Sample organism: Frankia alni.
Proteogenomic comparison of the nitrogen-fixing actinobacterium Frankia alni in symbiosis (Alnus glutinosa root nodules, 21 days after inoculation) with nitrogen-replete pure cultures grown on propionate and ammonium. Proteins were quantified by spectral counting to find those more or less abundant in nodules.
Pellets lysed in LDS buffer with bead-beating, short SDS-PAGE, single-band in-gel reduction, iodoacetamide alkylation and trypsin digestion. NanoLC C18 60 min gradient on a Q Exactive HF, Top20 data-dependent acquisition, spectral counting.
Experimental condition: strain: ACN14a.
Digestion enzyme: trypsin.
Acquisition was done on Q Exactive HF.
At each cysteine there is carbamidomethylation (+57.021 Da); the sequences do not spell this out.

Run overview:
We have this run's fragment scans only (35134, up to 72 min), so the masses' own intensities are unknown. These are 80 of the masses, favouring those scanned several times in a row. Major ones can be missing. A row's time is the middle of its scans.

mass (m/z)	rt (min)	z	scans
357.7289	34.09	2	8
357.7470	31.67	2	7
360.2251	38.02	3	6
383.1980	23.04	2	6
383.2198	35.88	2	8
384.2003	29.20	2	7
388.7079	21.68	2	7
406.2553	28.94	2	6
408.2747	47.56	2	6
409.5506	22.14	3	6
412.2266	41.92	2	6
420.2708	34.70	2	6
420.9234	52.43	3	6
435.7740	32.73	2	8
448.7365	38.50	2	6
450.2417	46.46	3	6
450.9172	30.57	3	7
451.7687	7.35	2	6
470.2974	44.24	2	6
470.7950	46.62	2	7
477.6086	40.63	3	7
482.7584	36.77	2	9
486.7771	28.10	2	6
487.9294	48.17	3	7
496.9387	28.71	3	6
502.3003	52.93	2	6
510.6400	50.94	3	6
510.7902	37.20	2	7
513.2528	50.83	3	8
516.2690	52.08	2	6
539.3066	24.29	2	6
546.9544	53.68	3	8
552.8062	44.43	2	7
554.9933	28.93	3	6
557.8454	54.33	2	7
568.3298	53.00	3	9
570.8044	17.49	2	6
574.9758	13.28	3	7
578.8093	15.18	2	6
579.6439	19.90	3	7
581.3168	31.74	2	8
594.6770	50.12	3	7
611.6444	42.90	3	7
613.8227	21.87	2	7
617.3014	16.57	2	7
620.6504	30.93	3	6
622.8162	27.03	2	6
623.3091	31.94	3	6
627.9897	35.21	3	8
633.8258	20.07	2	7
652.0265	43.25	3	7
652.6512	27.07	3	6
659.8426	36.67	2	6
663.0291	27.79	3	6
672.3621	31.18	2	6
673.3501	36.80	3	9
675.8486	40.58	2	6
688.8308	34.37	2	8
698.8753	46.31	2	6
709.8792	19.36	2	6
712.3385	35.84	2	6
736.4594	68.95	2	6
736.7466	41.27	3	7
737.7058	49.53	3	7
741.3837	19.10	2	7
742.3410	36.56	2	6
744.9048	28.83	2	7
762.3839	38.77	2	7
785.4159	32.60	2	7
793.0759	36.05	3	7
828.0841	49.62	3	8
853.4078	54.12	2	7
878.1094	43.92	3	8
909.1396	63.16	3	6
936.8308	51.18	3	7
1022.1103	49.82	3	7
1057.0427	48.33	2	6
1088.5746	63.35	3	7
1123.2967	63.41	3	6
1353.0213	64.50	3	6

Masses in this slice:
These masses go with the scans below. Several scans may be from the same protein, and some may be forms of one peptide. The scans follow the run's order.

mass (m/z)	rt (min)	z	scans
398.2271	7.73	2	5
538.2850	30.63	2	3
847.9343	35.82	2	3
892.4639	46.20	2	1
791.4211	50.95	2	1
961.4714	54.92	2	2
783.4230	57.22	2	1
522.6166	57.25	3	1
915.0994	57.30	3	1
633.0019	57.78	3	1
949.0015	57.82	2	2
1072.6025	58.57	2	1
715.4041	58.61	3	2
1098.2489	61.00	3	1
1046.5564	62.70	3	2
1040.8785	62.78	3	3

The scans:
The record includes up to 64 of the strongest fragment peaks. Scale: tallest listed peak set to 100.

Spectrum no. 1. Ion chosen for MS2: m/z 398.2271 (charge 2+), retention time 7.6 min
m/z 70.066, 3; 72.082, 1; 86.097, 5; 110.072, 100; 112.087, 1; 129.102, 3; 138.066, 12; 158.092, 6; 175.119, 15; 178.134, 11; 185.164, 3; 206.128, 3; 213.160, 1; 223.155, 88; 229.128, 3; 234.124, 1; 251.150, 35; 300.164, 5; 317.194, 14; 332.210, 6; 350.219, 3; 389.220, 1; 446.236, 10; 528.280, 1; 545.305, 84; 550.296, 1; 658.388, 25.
What each peak is: 175.119 = y1 | 317.194 = y3 | 446.236 = y4 | 545.305 = y5 | 658.388 = y6 | 251.150 = b2 | 350.219 = b3 | 550.296 = b5 | 158.092 = y1-17 | 229.128 = y2-17 | 300.164 = y3-17 | 528.280 = y5-17 | 332.210 = b3-18 | 223.155 = a2 | 389.220 = parent-18^2+ | 185.164 = LV-28 internal | 213.160 = LV internal | 72.082 = V immonium | 86.097 = L/I immonium | 110.072 = H immonium | 112.087 = R-17 immonium
Hits:
1) HLVEAAR (prob. 0.50)
2) HIVEAAR (prob. 0.50)
From: Transketolase (TK) (tktB, Q0RP63)

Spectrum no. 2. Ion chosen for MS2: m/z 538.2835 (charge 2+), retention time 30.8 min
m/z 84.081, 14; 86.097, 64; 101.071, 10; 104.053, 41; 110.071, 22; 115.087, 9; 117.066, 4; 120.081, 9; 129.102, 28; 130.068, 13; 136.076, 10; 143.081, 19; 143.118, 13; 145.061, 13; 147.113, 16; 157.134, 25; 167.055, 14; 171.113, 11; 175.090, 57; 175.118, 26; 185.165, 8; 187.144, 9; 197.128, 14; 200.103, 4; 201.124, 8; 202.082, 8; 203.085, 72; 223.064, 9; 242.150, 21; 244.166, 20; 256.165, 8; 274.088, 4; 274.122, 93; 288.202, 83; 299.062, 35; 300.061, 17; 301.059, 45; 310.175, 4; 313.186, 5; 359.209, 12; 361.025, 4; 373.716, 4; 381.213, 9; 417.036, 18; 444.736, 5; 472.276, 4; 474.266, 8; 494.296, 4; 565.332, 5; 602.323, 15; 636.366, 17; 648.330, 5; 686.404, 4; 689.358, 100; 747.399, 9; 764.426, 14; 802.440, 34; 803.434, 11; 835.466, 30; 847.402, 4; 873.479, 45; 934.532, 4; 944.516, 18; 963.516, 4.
What each peak is: 175.118 = y1 | 288.202 = y2 | 474.266 = y4 | 602.323 = y5 | 689.358 = y6 | 802.440 = y7 | 873.479 = y8 | 944.516 = y9 | 203.085 = b2 | 274.122 = b3 | 175.090 = a2 | 200.103 = QA internal | 201.124 = IS internal | 256.165 = AAI internal | 86.097 = L/I immonium | 101.071 = Q immonium | 104.053 = M immonium
Hits:
1) MAAISQADIR (prob. 0.99)
From: Transketolase (TK) (tktB, Q0RP63)
Probable co-eluting peptide: AAVAQAALAYK (2+, m/z 538.81): 143.081 = b2 | 147.113 = y1 | 242.150 = b3 | 310.175 = y2 | 313.186 = b4 | 381.213 = y3 | 494.296 = y4 | 565.332 = y5 | 636.366 = y6 | 764.426 = y7 | 835.466 = y8 | 934.532 = y9

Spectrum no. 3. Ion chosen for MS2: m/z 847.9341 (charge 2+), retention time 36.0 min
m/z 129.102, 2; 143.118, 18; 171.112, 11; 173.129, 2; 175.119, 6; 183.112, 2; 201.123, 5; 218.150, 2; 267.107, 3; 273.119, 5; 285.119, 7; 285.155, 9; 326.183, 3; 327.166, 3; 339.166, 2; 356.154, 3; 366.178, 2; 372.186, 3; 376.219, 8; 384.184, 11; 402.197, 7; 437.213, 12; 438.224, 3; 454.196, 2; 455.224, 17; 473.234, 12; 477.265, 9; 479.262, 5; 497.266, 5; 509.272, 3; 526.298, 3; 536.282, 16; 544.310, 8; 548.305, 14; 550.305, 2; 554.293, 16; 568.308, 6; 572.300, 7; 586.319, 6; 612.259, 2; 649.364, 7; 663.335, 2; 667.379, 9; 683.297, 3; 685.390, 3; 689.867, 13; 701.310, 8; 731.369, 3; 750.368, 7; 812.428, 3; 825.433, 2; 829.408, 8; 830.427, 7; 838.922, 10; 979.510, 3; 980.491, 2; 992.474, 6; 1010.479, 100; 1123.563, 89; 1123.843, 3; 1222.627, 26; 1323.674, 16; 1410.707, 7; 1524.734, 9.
What each peak is: 218.150 = y2 | 376.219 = y4 | 477.265 = y5 | 548.305 = y6 | 663.335 = y7 | 750.368 = y8 | 1010.479 = y10 | 1123.563 = y11 | 1222.627 = y12 | 1323.674 = y13 | 1410.707 = y14 | 1524.734 = y16 | 812.428 = y17^2+ | 171.112 = b2 | 285.155 = b4 | 372.186 = b5 | 473.234 = b6 | 572.300 = b7 | 685.390 = b8 | 129.102 = y1-18 | 201.123 = y2-17 | 829.408 = y9-18 | 992.474 = y10-18 | 455.224 = b6-18 | 554.293 = b7-18 | 667.379 = b8-18 | 830.427 = b9-18 | 143.118 = a2 | 544.310 = a7 | 838.922 = parent-18^2+
Hits:
1) AVGGSTVLYPSDATSAAK (prob. 0.99)
From: Transketolase (TK) (tktB, Q0RP63)

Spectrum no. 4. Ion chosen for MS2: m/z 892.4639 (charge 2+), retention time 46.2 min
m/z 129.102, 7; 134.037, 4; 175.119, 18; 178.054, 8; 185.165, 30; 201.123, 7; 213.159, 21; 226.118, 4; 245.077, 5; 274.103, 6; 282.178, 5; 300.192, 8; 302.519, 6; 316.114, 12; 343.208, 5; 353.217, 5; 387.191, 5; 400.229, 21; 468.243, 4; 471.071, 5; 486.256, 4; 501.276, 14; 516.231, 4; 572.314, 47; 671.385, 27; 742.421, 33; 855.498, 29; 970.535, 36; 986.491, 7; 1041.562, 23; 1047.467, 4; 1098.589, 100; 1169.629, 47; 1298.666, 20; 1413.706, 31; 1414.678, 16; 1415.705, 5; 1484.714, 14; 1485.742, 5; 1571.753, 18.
What each peak is: 175.119 = y1 | 343.208 = y3 | 400.229 = y4 | 501.276 = y5 | 572.314 = y6 | 671.385 = y7 | 742.421 = y8 | 855.498 = y9 | 970.535 = y10 | 1041.562 = y11 | 1098.589 = y12 | 1169.629 = y13 | 1298.666 = y14 | 1413.706 = y15 | 1484.714 = y16 | 1571.753 = y17 | 213.159 = b2 | 300.192 = b3 | 486.256 = b5 | 282.178 = b3-18 | 353.217 = b4-18 | 468.243 = b5-18 | 185.165 = a2 | 201.123 = LS internal | 226.118 = GPA internal | 245.077 = DE internal | 274.103 = SAD internal | 316.114 = ADE internal
Hits:
1) VLSADEAGADLAVATGPAR (prob. 0.99)
From: Ribosome maturation factor RimP (rimP, Q0RDS1)

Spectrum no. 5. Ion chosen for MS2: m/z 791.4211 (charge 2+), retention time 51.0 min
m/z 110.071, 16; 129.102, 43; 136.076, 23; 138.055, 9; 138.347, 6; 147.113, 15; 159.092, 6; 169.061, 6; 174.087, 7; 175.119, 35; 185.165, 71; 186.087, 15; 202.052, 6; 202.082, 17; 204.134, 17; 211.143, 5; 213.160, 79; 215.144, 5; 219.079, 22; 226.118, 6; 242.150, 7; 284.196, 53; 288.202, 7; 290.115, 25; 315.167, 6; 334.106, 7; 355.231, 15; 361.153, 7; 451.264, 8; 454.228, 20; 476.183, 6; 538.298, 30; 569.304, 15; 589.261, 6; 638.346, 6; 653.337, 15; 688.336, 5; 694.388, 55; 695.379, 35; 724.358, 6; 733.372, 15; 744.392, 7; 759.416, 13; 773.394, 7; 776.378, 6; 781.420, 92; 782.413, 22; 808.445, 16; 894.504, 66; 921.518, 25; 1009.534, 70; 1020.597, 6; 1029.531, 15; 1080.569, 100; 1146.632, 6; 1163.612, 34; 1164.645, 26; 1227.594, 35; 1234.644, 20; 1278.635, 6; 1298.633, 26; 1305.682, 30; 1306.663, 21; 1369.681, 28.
What each peak is: 175.119 = y1 | 288.202 = y2 | 451.264 = y3 | 538.298 = y4 | 694.388 = y6 | 781.420 = y7 | 894.504 = y8 | 1009.534 = y9 | 1080.569 = y10 | 1227.594 = y11 | 1298.633 = y12 | 1369.681 = y13 | 213.160 = b2 | 284.196 = b3 | 355.231 = b4 | 688.336 = b7 | 1163.612 = y11-64 | 1234.644 = y12-64 | 1305.682 = y13-64 | 185.165 = a2 | 759.416 = parent-64^2+ | 782.413 = parent-18^2+ | 219.079 = AM(+15.99) internal | 242.150 = VAA internal | 290.115 = AAM(+15.99) internal | 334.106 = M(+15.99)AD internal | 361.153 = AAM(+15.99)A internal | 136.076 = Y immonium
Hits:
1) LVAAM(+15.99)ADLSGVSYLR (prob. 0.99)
From: Transketolase (TK) (tktB, Q0RP63)

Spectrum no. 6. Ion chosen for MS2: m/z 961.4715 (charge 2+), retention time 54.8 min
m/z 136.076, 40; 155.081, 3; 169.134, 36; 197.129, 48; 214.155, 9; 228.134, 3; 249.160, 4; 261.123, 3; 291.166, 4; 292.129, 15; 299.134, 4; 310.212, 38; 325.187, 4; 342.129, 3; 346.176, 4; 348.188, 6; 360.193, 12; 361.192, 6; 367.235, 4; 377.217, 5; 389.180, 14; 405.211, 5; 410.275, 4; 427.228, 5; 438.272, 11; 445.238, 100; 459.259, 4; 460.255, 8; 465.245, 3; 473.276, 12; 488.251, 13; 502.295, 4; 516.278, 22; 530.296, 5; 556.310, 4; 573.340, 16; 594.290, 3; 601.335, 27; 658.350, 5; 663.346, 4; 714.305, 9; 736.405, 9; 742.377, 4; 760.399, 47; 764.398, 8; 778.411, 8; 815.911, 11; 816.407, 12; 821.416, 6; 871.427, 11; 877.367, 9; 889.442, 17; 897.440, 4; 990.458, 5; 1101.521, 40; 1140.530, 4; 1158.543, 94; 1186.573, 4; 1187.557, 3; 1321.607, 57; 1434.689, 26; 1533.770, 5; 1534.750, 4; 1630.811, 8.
What each peak is: 291.166 = y3 | 348.188 = y4 | 445.238 = y5 | 516.278 = y6 | 663.346 = y7 | 760.399 = y8 | 889.442 = y9 | 1101.521 = y11 | 1158.543 = y12 | 1321.607 = y13 | 1434.689 = y14 | 1533.770 = y15 | 1630.811 = y16 | 815.911 = y16^2+ | 897.440 = y17^2+ | 292.129 = b3 | 389.180 = b4 | 488.251 = b5 | 601.335 = b6 | 764.398 = b7 | 821.416 = b8 | 427.228 = y5-18 | 871.427 = y9-18 | 1140.530 = y12-18 | 460.255 = a5 | 573.340 = a6 | 736.405 = a7 | 155.081 = GP internal | 169.134 = PV-28 internal | 197.129 = PV internal | 261.123 = YP internal | 299.134 = PGGS internal | 310.212 = PVL internal | 342.129 = PDE internal | 360.193 = YPV internal | 473.276 = YPVL internal | 530.296 = PVLYG internal | 136.076 = Y immonium | 816.407 = y16^2+ iso1
Hits:
1) GAYPVLYGPDEPFAPGGSK (prob. 0.99)
From: Transketolase (TK) (tktB, Q0RP63)

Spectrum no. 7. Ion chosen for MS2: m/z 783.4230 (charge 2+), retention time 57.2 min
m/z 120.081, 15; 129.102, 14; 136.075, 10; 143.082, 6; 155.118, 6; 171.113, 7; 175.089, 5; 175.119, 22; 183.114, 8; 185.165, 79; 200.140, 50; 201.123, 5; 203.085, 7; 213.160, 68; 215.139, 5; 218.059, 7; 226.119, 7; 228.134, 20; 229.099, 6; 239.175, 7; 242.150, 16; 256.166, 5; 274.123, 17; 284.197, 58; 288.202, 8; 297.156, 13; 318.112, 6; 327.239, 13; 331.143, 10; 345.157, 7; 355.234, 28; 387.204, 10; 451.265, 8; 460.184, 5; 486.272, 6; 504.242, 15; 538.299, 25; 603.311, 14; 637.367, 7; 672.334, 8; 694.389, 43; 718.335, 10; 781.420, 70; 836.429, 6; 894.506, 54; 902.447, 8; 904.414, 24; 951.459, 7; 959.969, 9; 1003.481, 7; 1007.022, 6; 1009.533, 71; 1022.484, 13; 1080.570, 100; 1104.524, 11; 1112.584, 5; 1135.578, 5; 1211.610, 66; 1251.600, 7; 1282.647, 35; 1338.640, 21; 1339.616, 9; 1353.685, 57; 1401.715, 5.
Relative to scan 5, this peptide measures about 16.00 Da lighter. Shared peaks include that scan's y2, y3, y4, y6, y7, y8, y9 and y10. Moved by the same mass: that scan's b7 to 672.334, y11 to 1211.610, y12 to 1282.647, y13 to 1353.685.
What each peak is: 175.119 = y1 | 288.202 = y2 | 451.265 = y3 | 538.299 = y4 | 637.367 = y5 | 694.389 = y6 | 781.420 = y7 | 894.506 = y8 | 1009.533 = y9 | 1080.570 = y10 | 1211.610 = y11 | 1282.647 = y12 | 1353.685 = y13 | 213.160 = b2 | 284.197 = b3 | 355.234 = b4 | 486.272 = b5 | 672.334 = b7 | 185.165 = a2 | 327.239 = a4 | 143.082 = AA internal | 171.113 = VA internal | 175.089 = AM-28 internal | 183.114 = LS-18 internal | 201.123 = LS internal | 203.085 = AM internal | 242.150 = VAA internal | 274.123 = AAM internal | 318.112 = MAD internal | 345.157 = AAMA internal | 136.075 = Y immonium
Hits:
1) LVAAMADLSGVSYLR (prob. 0.99)
From: Transketolase (TK) (tktB, Q0RP63)
Probable co-eluting peptide: NISFTVWDVGGQDK (2+, m/z 783.39): 228.134 = b2 | 504.242 = y5 | 603.311 = y6 | 718.335 = y7 | 904.414 = y8 | 1003.481 = y9 | 1251.600 = y11 | 1338.640 = y12

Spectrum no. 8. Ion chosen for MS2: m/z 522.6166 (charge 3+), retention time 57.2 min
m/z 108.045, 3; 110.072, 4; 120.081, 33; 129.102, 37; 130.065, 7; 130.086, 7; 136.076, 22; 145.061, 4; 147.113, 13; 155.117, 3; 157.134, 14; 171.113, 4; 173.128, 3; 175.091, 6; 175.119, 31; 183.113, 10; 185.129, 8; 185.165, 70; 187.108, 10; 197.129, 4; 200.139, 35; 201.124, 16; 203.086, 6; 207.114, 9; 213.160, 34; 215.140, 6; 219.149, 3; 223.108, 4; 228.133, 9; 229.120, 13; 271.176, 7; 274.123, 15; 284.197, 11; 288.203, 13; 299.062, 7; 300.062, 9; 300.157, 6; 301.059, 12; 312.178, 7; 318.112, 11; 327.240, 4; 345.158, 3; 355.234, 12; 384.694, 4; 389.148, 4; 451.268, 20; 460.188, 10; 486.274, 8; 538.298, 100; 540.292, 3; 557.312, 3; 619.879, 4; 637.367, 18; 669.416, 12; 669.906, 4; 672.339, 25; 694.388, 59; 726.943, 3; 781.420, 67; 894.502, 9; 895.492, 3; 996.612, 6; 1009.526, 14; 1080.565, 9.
Same neutral mass as scan 7, at another charge and at about the same time. The peaks in common include that scan's y3, y4, y5, y6, y7, y8, y9 and y10.
What each peak is: 175.119 = y1 | 288.203 = y2 | 451.268 = y3 | 538.298 = y4 | 637.367 = y5 | 694.388 = y6 | 781.420 = y7 | 894.502 = y8 | 1009.526 = y9 | 1080.565 = y10 | 213.160 = b2 | 284.197 = b3 | 355.234 = b4 | 486.274 = b5 | 557.312 = b6 | 672.339 = b7 | 271.176 = y2-17 | 185.165 = a2 | 327.240 = a4 | 145.061 = SG internal | 171.113 = VA internal | 173.128 = LS-28 internal | 175.091 = AM-28 internal | 183.113 = LS-18 internal | 187.108 = VS internal | 201.124 = LS internal | 203.086 = AM internal | 229.120 = DL internal | 274.123 = AAM internal | 300.157 = ADL internal | 318.112 = MAD internal | 345.158 = AAMA internal | 389.148 = AMAD internal | 136.076 = Y immonium
Hits:
1) LVAAMADLSGVSYLR (prob. 0.99)
From: Transketolase (TK) (tktB, Q0RP63)

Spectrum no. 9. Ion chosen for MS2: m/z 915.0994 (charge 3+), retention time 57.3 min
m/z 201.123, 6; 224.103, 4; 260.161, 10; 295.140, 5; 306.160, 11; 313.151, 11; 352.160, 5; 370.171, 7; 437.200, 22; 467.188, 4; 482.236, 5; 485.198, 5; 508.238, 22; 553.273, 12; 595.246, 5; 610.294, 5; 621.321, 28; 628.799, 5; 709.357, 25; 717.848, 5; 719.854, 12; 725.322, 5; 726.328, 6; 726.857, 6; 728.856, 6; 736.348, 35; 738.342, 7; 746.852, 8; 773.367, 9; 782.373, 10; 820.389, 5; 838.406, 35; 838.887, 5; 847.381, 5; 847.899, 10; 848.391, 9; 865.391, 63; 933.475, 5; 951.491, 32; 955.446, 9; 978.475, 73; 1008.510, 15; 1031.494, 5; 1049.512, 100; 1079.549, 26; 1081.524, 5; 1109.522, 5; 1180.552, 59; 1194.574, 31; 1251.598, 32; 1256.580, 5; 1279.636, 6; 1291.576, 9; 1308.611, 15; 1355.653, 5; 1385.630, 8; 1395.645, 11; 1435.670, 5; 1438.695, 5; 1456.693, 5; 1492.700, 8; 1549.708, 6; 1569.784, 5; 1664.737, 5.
What each peak is: 306.160 = y2 | 437.200 = y3 | 508.238 = y4 | 621.321 = y5 | 736.348 = y6 | 865.391 = y7 | 978.475 = y8 | 1049.512 = y9 | 1180.552 = y10 | 1308.611 = y11 | 1395.645 = y12 | 1492.700 = y13 | 746.852 = y13^2+ | 1549.708 = y14 | 1664.737 = y15 | 848.391 = y25^3+ | 201.123 = b2 | 482.236 = b5 | 553.273 = b6 | 610.294 = b7 | 709.357 = b8 | 838.406 = b9 | 951.491 = b10 | 1008.510 = b11 | 1079.549 = b12 | 1194.574 = b13 | 1251.598 = b14 | 1435.670 = b16 | 782.373 = b17^2+ | 847.899 = b18^2+ | 847.381 = y7-18 | 1031.494 = y9-18 | 1291.576 = y11-17 | 738.342 = y13-17^2+ | 820.389 = b9-18 | 933.475 = b10-18 | 773.367 = b17-18^2+ | 838.887 = b18-18^2+ | 1109.522 = b23-18^2+ | 295.140 = PSQ-18 internal | 313.151 = PSQ internal | 370.171 = GPSQ internal
Hits:
1) LSGSHAGVEIGADGPSQMALEDLAMMR (prob. 0.99)
From: Transketolase (TK) (tktB, Q0RP63)

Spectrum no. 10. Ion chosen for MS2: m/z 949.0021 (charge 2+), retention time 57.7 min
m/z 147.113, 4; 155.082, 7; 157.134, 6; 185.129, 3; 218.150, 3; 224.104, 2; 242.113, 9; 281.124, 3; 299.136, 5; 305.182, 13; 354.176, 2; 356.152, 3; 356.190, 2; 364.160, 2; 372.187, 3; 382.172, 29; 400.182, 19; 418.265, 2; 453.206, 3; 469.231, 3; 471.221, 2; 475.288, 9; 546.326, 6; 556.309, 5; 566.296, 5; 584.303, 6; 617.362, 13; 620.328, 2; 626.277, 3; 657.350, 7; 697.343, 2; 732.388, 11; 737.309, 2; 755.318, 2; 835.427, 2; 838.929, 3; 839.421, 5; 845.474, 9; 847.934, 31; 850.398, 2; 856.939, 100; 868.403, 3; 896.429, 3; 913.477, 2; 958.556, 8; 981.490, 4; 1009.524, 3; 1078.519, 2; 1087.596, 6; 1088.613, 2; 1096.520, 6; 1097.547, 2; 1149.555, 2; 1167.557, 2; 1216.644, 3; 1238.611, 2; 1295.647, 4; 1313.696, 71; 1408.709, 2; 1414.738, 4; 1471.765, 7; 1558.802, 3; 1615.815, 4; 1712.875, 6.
What each peak is: 147.113 = y1 | 218.150 = y2 | 305.182 = y3 | 418.265 = y4 | 475.288 = y5 | 546.326 = y6 | 617.362 = y7 | 732.388 = y8 | 845.474 = y9 | 958.556 = y10 | 1087.596 = y11 | 1216.644 = y12 | 1313.696 = y13 | 657.350 = y13^2+ | 1414.738 = y14 | 1471.765 = y15 | 1558.802 = y16 | 1615.815 = y17 | 1712.875 = y18 | 856.939 = y18^2+ | 913.477 = y19^2+ | 185.129 = b2 | 584.303 = b7 | 847.934 = y18-18^2+ | 566.296 = b7-18 | 157.134 = a2 | 556.309 = a7 | 155.082 = PG internal | 224.104 = PGS-18 internal | 242.113 = PGS internal | 299.136 = PGSG internal | 400.182 = PGSGT internal | 469.231 = PEEL internal | 697.343 = PEELLD internal
Hits:
1) ALPGSGTPEELLDAAGISAK (prob. 0.99)
From: Transketolase (TK) (tktB, Q0RP63)

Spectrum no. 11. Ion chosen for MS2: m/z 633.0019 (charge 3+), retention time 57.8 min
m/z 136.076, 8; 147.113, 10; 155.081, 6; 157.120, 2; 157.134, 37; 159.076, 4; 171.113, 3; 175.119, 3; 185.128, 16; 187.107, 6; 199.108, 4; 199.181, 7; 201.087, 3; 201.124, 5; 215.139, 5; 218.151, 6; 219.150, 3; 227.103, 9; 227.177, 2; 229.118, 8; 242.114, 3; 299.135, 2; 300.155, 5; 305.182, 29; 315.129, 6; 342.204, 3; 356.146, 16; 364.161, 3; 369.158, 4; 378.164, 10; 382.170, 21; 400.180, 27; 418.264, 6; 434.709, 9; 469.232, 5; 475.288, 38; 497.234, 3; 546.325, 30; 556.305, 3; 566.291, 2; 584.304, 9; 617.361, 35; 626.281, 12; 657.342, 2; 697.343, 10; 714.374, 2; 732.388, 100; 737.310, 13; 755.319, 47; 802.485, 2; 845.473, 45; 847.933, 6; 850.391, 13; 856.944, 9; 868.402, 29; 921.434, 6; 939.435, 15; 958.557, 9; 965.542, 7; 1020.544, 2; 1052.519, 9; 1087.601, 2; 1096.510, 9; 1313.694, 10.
The same neutral mass as scan 10, in a different charge state and at about the same time. Shared peaks include scan 10's y6, y7, y8, y9, y10, y11, y13 and y18^2+.
What each peak is: 147.113 = y1 | 218.151 = y2 | 305.182 = y3 | 418.264 = y4 | 475.288 = y5 | 546.325 = y6 | 617.361 = y7 | 732.388 = y8 | 845.473 = y9 | 958.557 = y10 | 1087.601 = y11 | 1313.694 = y13 | 856.944 = y18^2+ | 185.128 = b2 | 584.304 = b7 | 939.435 = b10 | 1052.519 = b11 | 201.124 = y2-17 | 714.374 = y8-18 | 847.933 = y18-18^2+ | 566.291 = b7-18 | 921.434 = b10-18 | 157.134 = a2 | 556.305 = a7 | 155.081 = PG internal | 159.076 = GT internal | 171.113 = GI internal | 199.108 = TP internal | 199.181 = LL-28 internal | 227.103 = PE internal | 227.177 = LL internal | 229.118 = LD internal | 242.114 = PGS internal | 299.135 = PGSG internal | 300.155 = LDA internal | 315.129 = DAAG internal | 342.204 = LLD internal | 356.146 = PEE internal | 400.180 = PGSGT internal | 469.232 = PEEL internal | 497.234 = PGSGTP internal | 697.343 = PEELLD internal
Hits:
1) ALPGSGTPEELLDAAGISAK (prob. 0.99)
From: Transketolase (TK) (tktB, Q0RP63)

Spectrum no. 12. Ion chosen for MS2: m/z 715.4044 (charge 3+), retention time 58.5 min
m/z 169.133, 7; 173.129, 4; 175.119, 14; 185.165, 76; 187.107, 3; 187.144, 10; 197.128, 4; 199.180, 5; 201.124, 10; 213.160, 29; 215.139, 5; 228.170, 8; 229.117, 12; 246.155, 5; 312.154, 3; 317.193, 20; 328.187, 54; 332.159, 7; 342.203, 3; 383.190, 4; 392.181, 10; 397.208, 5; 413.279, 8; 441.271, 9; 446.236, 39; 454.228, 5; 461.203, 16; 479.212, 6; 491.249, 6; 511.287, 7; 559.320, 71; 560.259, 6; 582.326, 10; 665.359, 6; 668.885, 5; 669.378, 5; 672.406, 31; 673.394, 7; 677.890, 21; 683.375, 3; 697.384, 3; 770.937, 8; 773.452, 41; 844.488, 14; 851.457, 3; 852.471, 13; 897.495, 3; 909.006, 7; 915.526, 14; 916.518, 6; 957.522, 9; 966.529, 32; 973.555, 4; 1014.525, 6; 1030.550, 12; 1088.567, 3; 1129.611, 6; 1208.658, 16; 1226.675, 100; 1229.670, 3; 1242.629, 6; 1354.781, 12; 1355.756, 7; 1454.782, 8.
What each peak is: 175.119 = y1 | 246.155 = y2 | 317.193 = y3 | 446.236 = y4 | 559.320 = y5 | 672.406 = y6 | 773.452 = y7 | 844.488 = y8 | 915.526 = y9 | 1030.550 = y10 | 1129.611 = y11 | 1226.675 = y12 | 1354.781 = y13 | 677.890 = y13^2+ | 770.937 = y15^2+ | 852.471 = y16^2+ | 909.006 = y17^2+ | 966.529 = y18^2+ | 213.160 = b2 | 328.187 = b3 | 441.271 = b4 | 1229.670 = b11 | 1208.658 = y12-18 | 668.885 = y13-18^2+ | 669.378 = y13-17^2+ | 957.522 = y18-18^2+ | 1454.782 = b14-18 | 185.165 = a2 | 413.279 = a4 | 169.133 = PV-28 internal | 187.107 = SV internal | 187.144 = TL-28 internal | 197.128 = PV internal | 201.124 = ID-28 internal | 215.139 = TL internal | 228.170 = VK internal | 229.117 = ID internal | 312.154 = PVD internal | 342.203 = IDL internal | 383.190 = PVDA internal | 392.181 = DLY internal | 454.228 = PVDAA internal | 479.212 = DLYS internal
Hits:
1) VIDLYSVKPVDAATLLEAAR (prob. 0.99)
From: Transketolase (TK) (tktB, Q0RP63)

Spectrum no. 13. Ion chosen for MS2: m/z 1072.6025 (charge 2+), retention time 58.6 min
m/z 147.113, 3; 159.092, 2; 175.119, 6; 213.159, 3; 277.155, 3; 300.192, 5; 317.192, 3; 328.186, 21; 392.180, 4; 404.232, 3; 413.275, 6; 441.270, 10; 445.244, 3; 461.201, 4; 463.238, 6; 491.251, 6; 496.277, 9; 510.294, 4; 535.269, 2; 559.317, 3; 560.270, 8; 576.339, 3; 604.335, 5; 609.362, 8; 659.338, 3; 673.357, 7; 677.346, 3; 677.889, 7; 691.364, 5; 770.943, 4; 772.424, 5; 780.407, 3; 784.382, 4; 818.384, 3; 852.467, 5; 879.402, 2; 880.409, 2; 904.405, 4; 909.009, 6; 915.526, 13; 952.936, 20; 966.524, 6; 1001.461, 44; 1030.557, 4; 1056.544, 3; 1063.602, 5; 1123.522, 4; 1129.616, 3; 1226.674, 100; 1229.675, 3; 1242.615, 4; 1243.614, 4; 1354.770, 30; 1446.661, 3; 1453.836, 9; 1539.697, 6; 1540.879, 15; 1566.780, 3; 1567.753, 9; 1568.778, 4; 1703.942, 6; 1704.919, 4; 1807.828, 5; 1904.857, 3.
The same neutral mass as scan 12, in a different charge state and at about the same time. Shared peaks include scan 12's y11, y12, y13, y13^2+, y15^2+, y16^2+, y17^2+ and y18^2+.
What each peak is: 175.119 = y1 | 317.192 = y3 | 559.317 = y5 | 915.526 = y9 | 1030.557 = y10 | 1129.616 = y11 | 1226.674 = y12 | 1354.770 = y13 | 677.889 = y13^2+ | 1453.836 = y14 | 1540.879 = y15 | 770.943 = y15^2+ | 1703.942 = y16 | 852.467 = y16^2+ | 909.009 = y17^2+ | 966.524 = y18^2+ | 213.159 = b2 | 328.186 = b3 | 441.270 = b4 | 604.335 = b5 | 691.364 = b6 | 1229.675 = b11 | 673.357 = b6-18 | 772.424 = b7-18 | 300.192 = a3 | 413.275 = a4 | 576.339 = a5 | 1063.602 = parent-18^2+ | 277.155 = LY internal | 392.180 = DLY internal
Hits:
1) VIDLYSVKPVDAATLLEAAR (prob. 0.99)
From: Transketolase (TK) (tktB, Q0RP63)

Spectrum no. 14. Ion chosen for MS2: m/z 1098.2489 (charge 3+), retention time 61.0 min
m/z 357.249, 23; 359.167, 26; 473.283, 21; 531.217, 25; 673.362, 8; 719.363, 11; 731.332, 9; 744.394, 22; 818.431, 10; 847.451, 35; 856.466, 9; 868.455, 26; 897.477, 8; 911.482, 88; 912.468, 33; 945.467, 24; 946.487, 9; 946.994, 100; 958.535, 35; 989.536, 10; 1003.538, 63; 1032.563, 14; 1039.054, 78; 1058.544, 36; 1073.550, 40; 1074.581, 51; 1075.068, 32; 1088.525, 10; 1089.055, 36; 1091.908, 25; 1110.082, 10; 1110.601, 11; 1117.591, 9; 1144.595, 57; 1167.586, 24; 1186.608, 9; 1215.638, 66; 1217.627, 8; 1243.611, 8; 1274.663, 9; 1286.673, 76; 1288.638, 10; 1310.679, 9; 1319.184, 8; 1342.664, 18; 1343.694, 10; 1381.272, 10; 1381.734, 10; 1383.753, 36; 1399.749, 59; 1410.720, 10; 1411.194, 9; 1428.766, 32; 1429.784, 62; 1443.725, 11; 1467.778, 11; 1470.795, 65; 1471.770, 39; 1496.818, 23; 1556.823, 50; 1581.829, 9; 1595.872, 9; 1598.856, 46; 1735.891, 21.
What each peak is: 473.283 = y5 | 673.362 = y7 | 744.394 = y8 | 958.535 = y10 | 1073.550 = y11 | 1144.595 = y12 | 1215.638 = y13 | 1286.673 = y14 | 1399.749 = y15 | 1470.795 = y16 | 1598.856 = y17 | 1735.891 = y18 | 868.455 = y18^2+ | 1117.591 = y24^2+ | 1381.272 = y29^2+ | 359.167 = b3 | 531.217 = b5 | 731.332 = b7 | 945.467 = b9 | 1058.544 = b10 | 1186.608 = b12 | 1243.611 = b13 | 1443.725 = b15 | 1556.823 = b16 | 847.451 = b17^2+ | 911.482 = b18^2+ | 946.994 = b19^2+ | 1003.538 = b20^2+ | 1039.054 = b21^2+ | 1074.581 = b22^2+ | 1110.082 = b23^2+ | 1167.586 = b24^2+ | 1274.663 = b26^2+ | 1381.734 = y15-18 | 1581.829 = y17-17 | 1429.784 = y30-18^2+ | 1091.908 = parent-18^3+
Hits:
1) RSDGDTVTLIGAGVTLHQALAAADTLAAEGVAAR isolated at M+1 (prob. 0.99)
From: Transketolase (TK) (tktB, Q0RP63)

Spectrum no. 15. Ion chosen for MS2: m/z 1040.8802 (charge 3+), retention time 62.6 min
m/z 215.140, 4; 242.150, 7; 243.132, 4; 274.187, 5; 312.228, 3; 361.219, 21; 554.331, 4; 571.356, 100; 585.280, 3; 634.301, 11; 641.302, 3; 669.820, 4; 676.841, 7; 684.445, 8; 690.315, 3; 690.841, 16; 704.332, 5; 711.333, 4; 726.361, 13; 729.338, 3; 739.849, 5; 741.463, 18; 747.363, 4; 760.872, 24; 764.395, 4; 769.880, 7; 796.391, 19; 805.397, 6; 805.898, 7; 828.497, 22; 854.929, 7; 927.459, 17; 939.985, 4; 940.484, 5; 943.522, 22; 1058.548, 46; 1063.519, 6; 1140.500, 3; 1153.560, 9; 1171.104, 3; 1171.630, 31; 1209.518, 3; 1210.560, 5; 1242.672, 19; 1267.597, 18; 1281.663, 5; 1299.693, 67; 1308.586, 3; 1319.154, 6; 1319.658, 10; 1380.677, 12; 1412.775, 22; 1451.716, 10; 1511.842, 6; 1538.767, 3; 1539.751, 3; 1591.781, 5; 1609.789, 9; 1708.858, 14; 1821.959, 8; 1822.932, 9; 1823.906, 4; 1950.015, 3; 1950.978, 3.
What each peak is: 274.187 = y2 | 361.219 = y3 | 571.356 = y5 | 684.445 = y6 | 741.463 = y7 | 828.497 = y8 | 943.522 = y9 | 1058.548 = y10 | 1171.630 = y11 | 1242.672 = y12 | 1299.693 = y13 | 1412.775 = y14 | 1511.842 = y15 | 312.228 = b3 | 764.395 = b7 | 927.459 = b8 | 1153.560 = b10 | 1267.597 = b12 | 634.301 = b12^2+ | 1380.677 = b13 | 690.841 = b13^2+ | 1451.716 = b14 | 726.361 = b14^2+ | 769.880 = b15^2+ | 1609.789 = b16 | 805.397 = b16^2+ | 1708.858 = b17 | 854.929 = b17^2+ | 939.985 = b19^2+ | 1950.015 = b20 | 554.331 = y5-17 | 760.872 = b15-18^2+ | 1591.781 = b16-18 | 796.391 = b16-18^2+ | 242.150 = GLA internal | 805.898 = b16^2+ iso1 | 940.484 = b19^2+ iso1
Hits:
1) IVVAEDHYPEGGLASAVLGALDDSGLPLSVR (prob. 0.99)
From: Transketolase (TK) (tktB, Q0RP63)

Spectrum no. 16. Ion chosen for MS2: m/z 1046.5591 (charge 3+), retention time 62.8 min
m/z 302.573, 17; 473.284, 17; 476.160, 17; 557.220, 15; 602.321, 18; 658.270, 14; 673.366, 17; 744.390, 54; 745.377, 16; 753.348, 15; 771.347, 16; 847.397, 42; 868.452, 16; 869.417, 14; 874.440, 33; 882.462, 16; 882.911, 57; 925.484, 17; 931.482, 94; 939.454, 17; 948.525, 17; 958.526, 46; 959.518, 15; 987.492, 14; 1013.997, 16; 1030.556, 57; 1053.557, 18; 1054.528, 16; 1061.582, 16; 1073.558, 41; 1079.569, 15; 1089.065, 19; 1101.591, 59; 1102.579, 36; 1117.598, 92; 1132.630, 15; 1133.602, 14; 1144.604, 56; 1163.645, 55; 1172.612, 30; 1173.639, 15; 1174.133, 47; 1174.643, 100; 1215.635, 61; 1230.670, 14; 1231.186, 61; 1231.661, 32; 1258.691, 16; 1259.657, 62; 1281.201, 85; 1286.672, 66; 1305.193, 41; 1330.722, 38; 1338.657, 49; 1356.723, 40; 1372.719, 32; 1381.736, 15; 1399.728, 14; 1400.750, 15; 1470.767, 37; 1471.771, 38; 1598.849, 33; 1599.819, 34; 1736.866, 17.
What each peak is: 473.284 = y5 | 602.321 = y6 | 673.366 = y7 | 744.390 = y8 | 958.526 = y10 | 1073.558 = y11 | 1144.604 = y12 | 1215.635 = y13 | 1286.672 = y14 | 1399.728 = y15 | 1470.767 = y16 | 1598.849 = y17 | 868.452 = y18^2+ | 1053.557 = y22^2+ | 1089.065 = y23^2+ | 1117.598 = y24^2+ | 1174.133 = y25^2+ | 1230.670 = y26^2+ | 1281.201 = y27^2+ | 1330.722 = y28^2+ | 959.518 = y30^3+ | 476.160 = b5 | 1400.750 = b15 | 1736.866 = b18 | 925.484 = b19^2+ | 1381.736 = y15-18 | 1372.719 = y29-17^2+ | 557.220 = b6-18 | 658.270 = b7-18 | 771.347 = b8-18 | 1174.643 = y25^2+ iso1 | 1471.771 = y16 iso1
Hits:
1) SDGDTVTLIGAGVTLHQALAAADTLAAEGVAAR isolated at M+2 (prob. 0.90)
From: Transketolase (TK) (tktB, Q0RP63)

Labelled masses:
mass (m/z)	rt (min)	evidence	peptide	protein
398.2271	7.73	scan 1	HLVEAAR (I or L uncertain)	tktB
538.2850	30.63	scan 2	MAAISQADIR	tktB
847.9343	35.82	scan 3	AVGGSTVLYPSDATSAAK	tktB
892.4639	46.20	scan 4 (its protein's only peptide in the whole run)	VLSADEAGADLAVATGPAR	rimP (rests on one peptide)
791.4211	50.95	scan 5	LVAAM(+15.99)ADLSGVSYLR	tktB
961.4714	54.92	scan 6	GAYPVLYGPDEPFAPGGSK	tktB
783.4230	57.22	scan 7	LVAAMADLSGVSYLR	tktB
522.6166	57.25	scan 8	LVAAMADLSGVSYLR	tktB
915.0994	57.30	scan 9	LSGSHAGVEIGADGPSQMALEDLAMMR	tktB
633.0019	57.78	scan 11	ALPGSGTPEELLDAAGISAK	tktB
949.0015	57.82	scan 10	ALPGSGTPEELLDAAGISAK	tktB
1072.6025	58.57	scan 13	VIDLYSVKPVDAATLLEAAR	tktB
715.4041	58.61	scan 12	VIDLYSVKPVDAATLLEAAR	tktB
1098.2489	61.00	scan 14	RSDGDTVTLIGAGVTLHQALAAADTLAAEGVAAR isolated at M+1	tktB
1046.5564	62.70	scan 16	SDGDTVTLIGAGVTLHQALAAADTLAAEGVAAR isolated at M+2	tktB
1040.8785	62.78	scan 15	IVVAEDHYPEGGLASAVLGALDDSGLPLSVR	tktB

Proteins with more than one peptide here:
- Scans 1, 2, 3, 5, 6, 7, 8, 9, 10, 11, 12, 13, 14, 15 and 16: 11 peptides of Transketolase (TK) (tktB, Q0RP63). These scans cover residues 360-429, 433-451, 455-508, 514-544 and 550-576 of its 580 residues.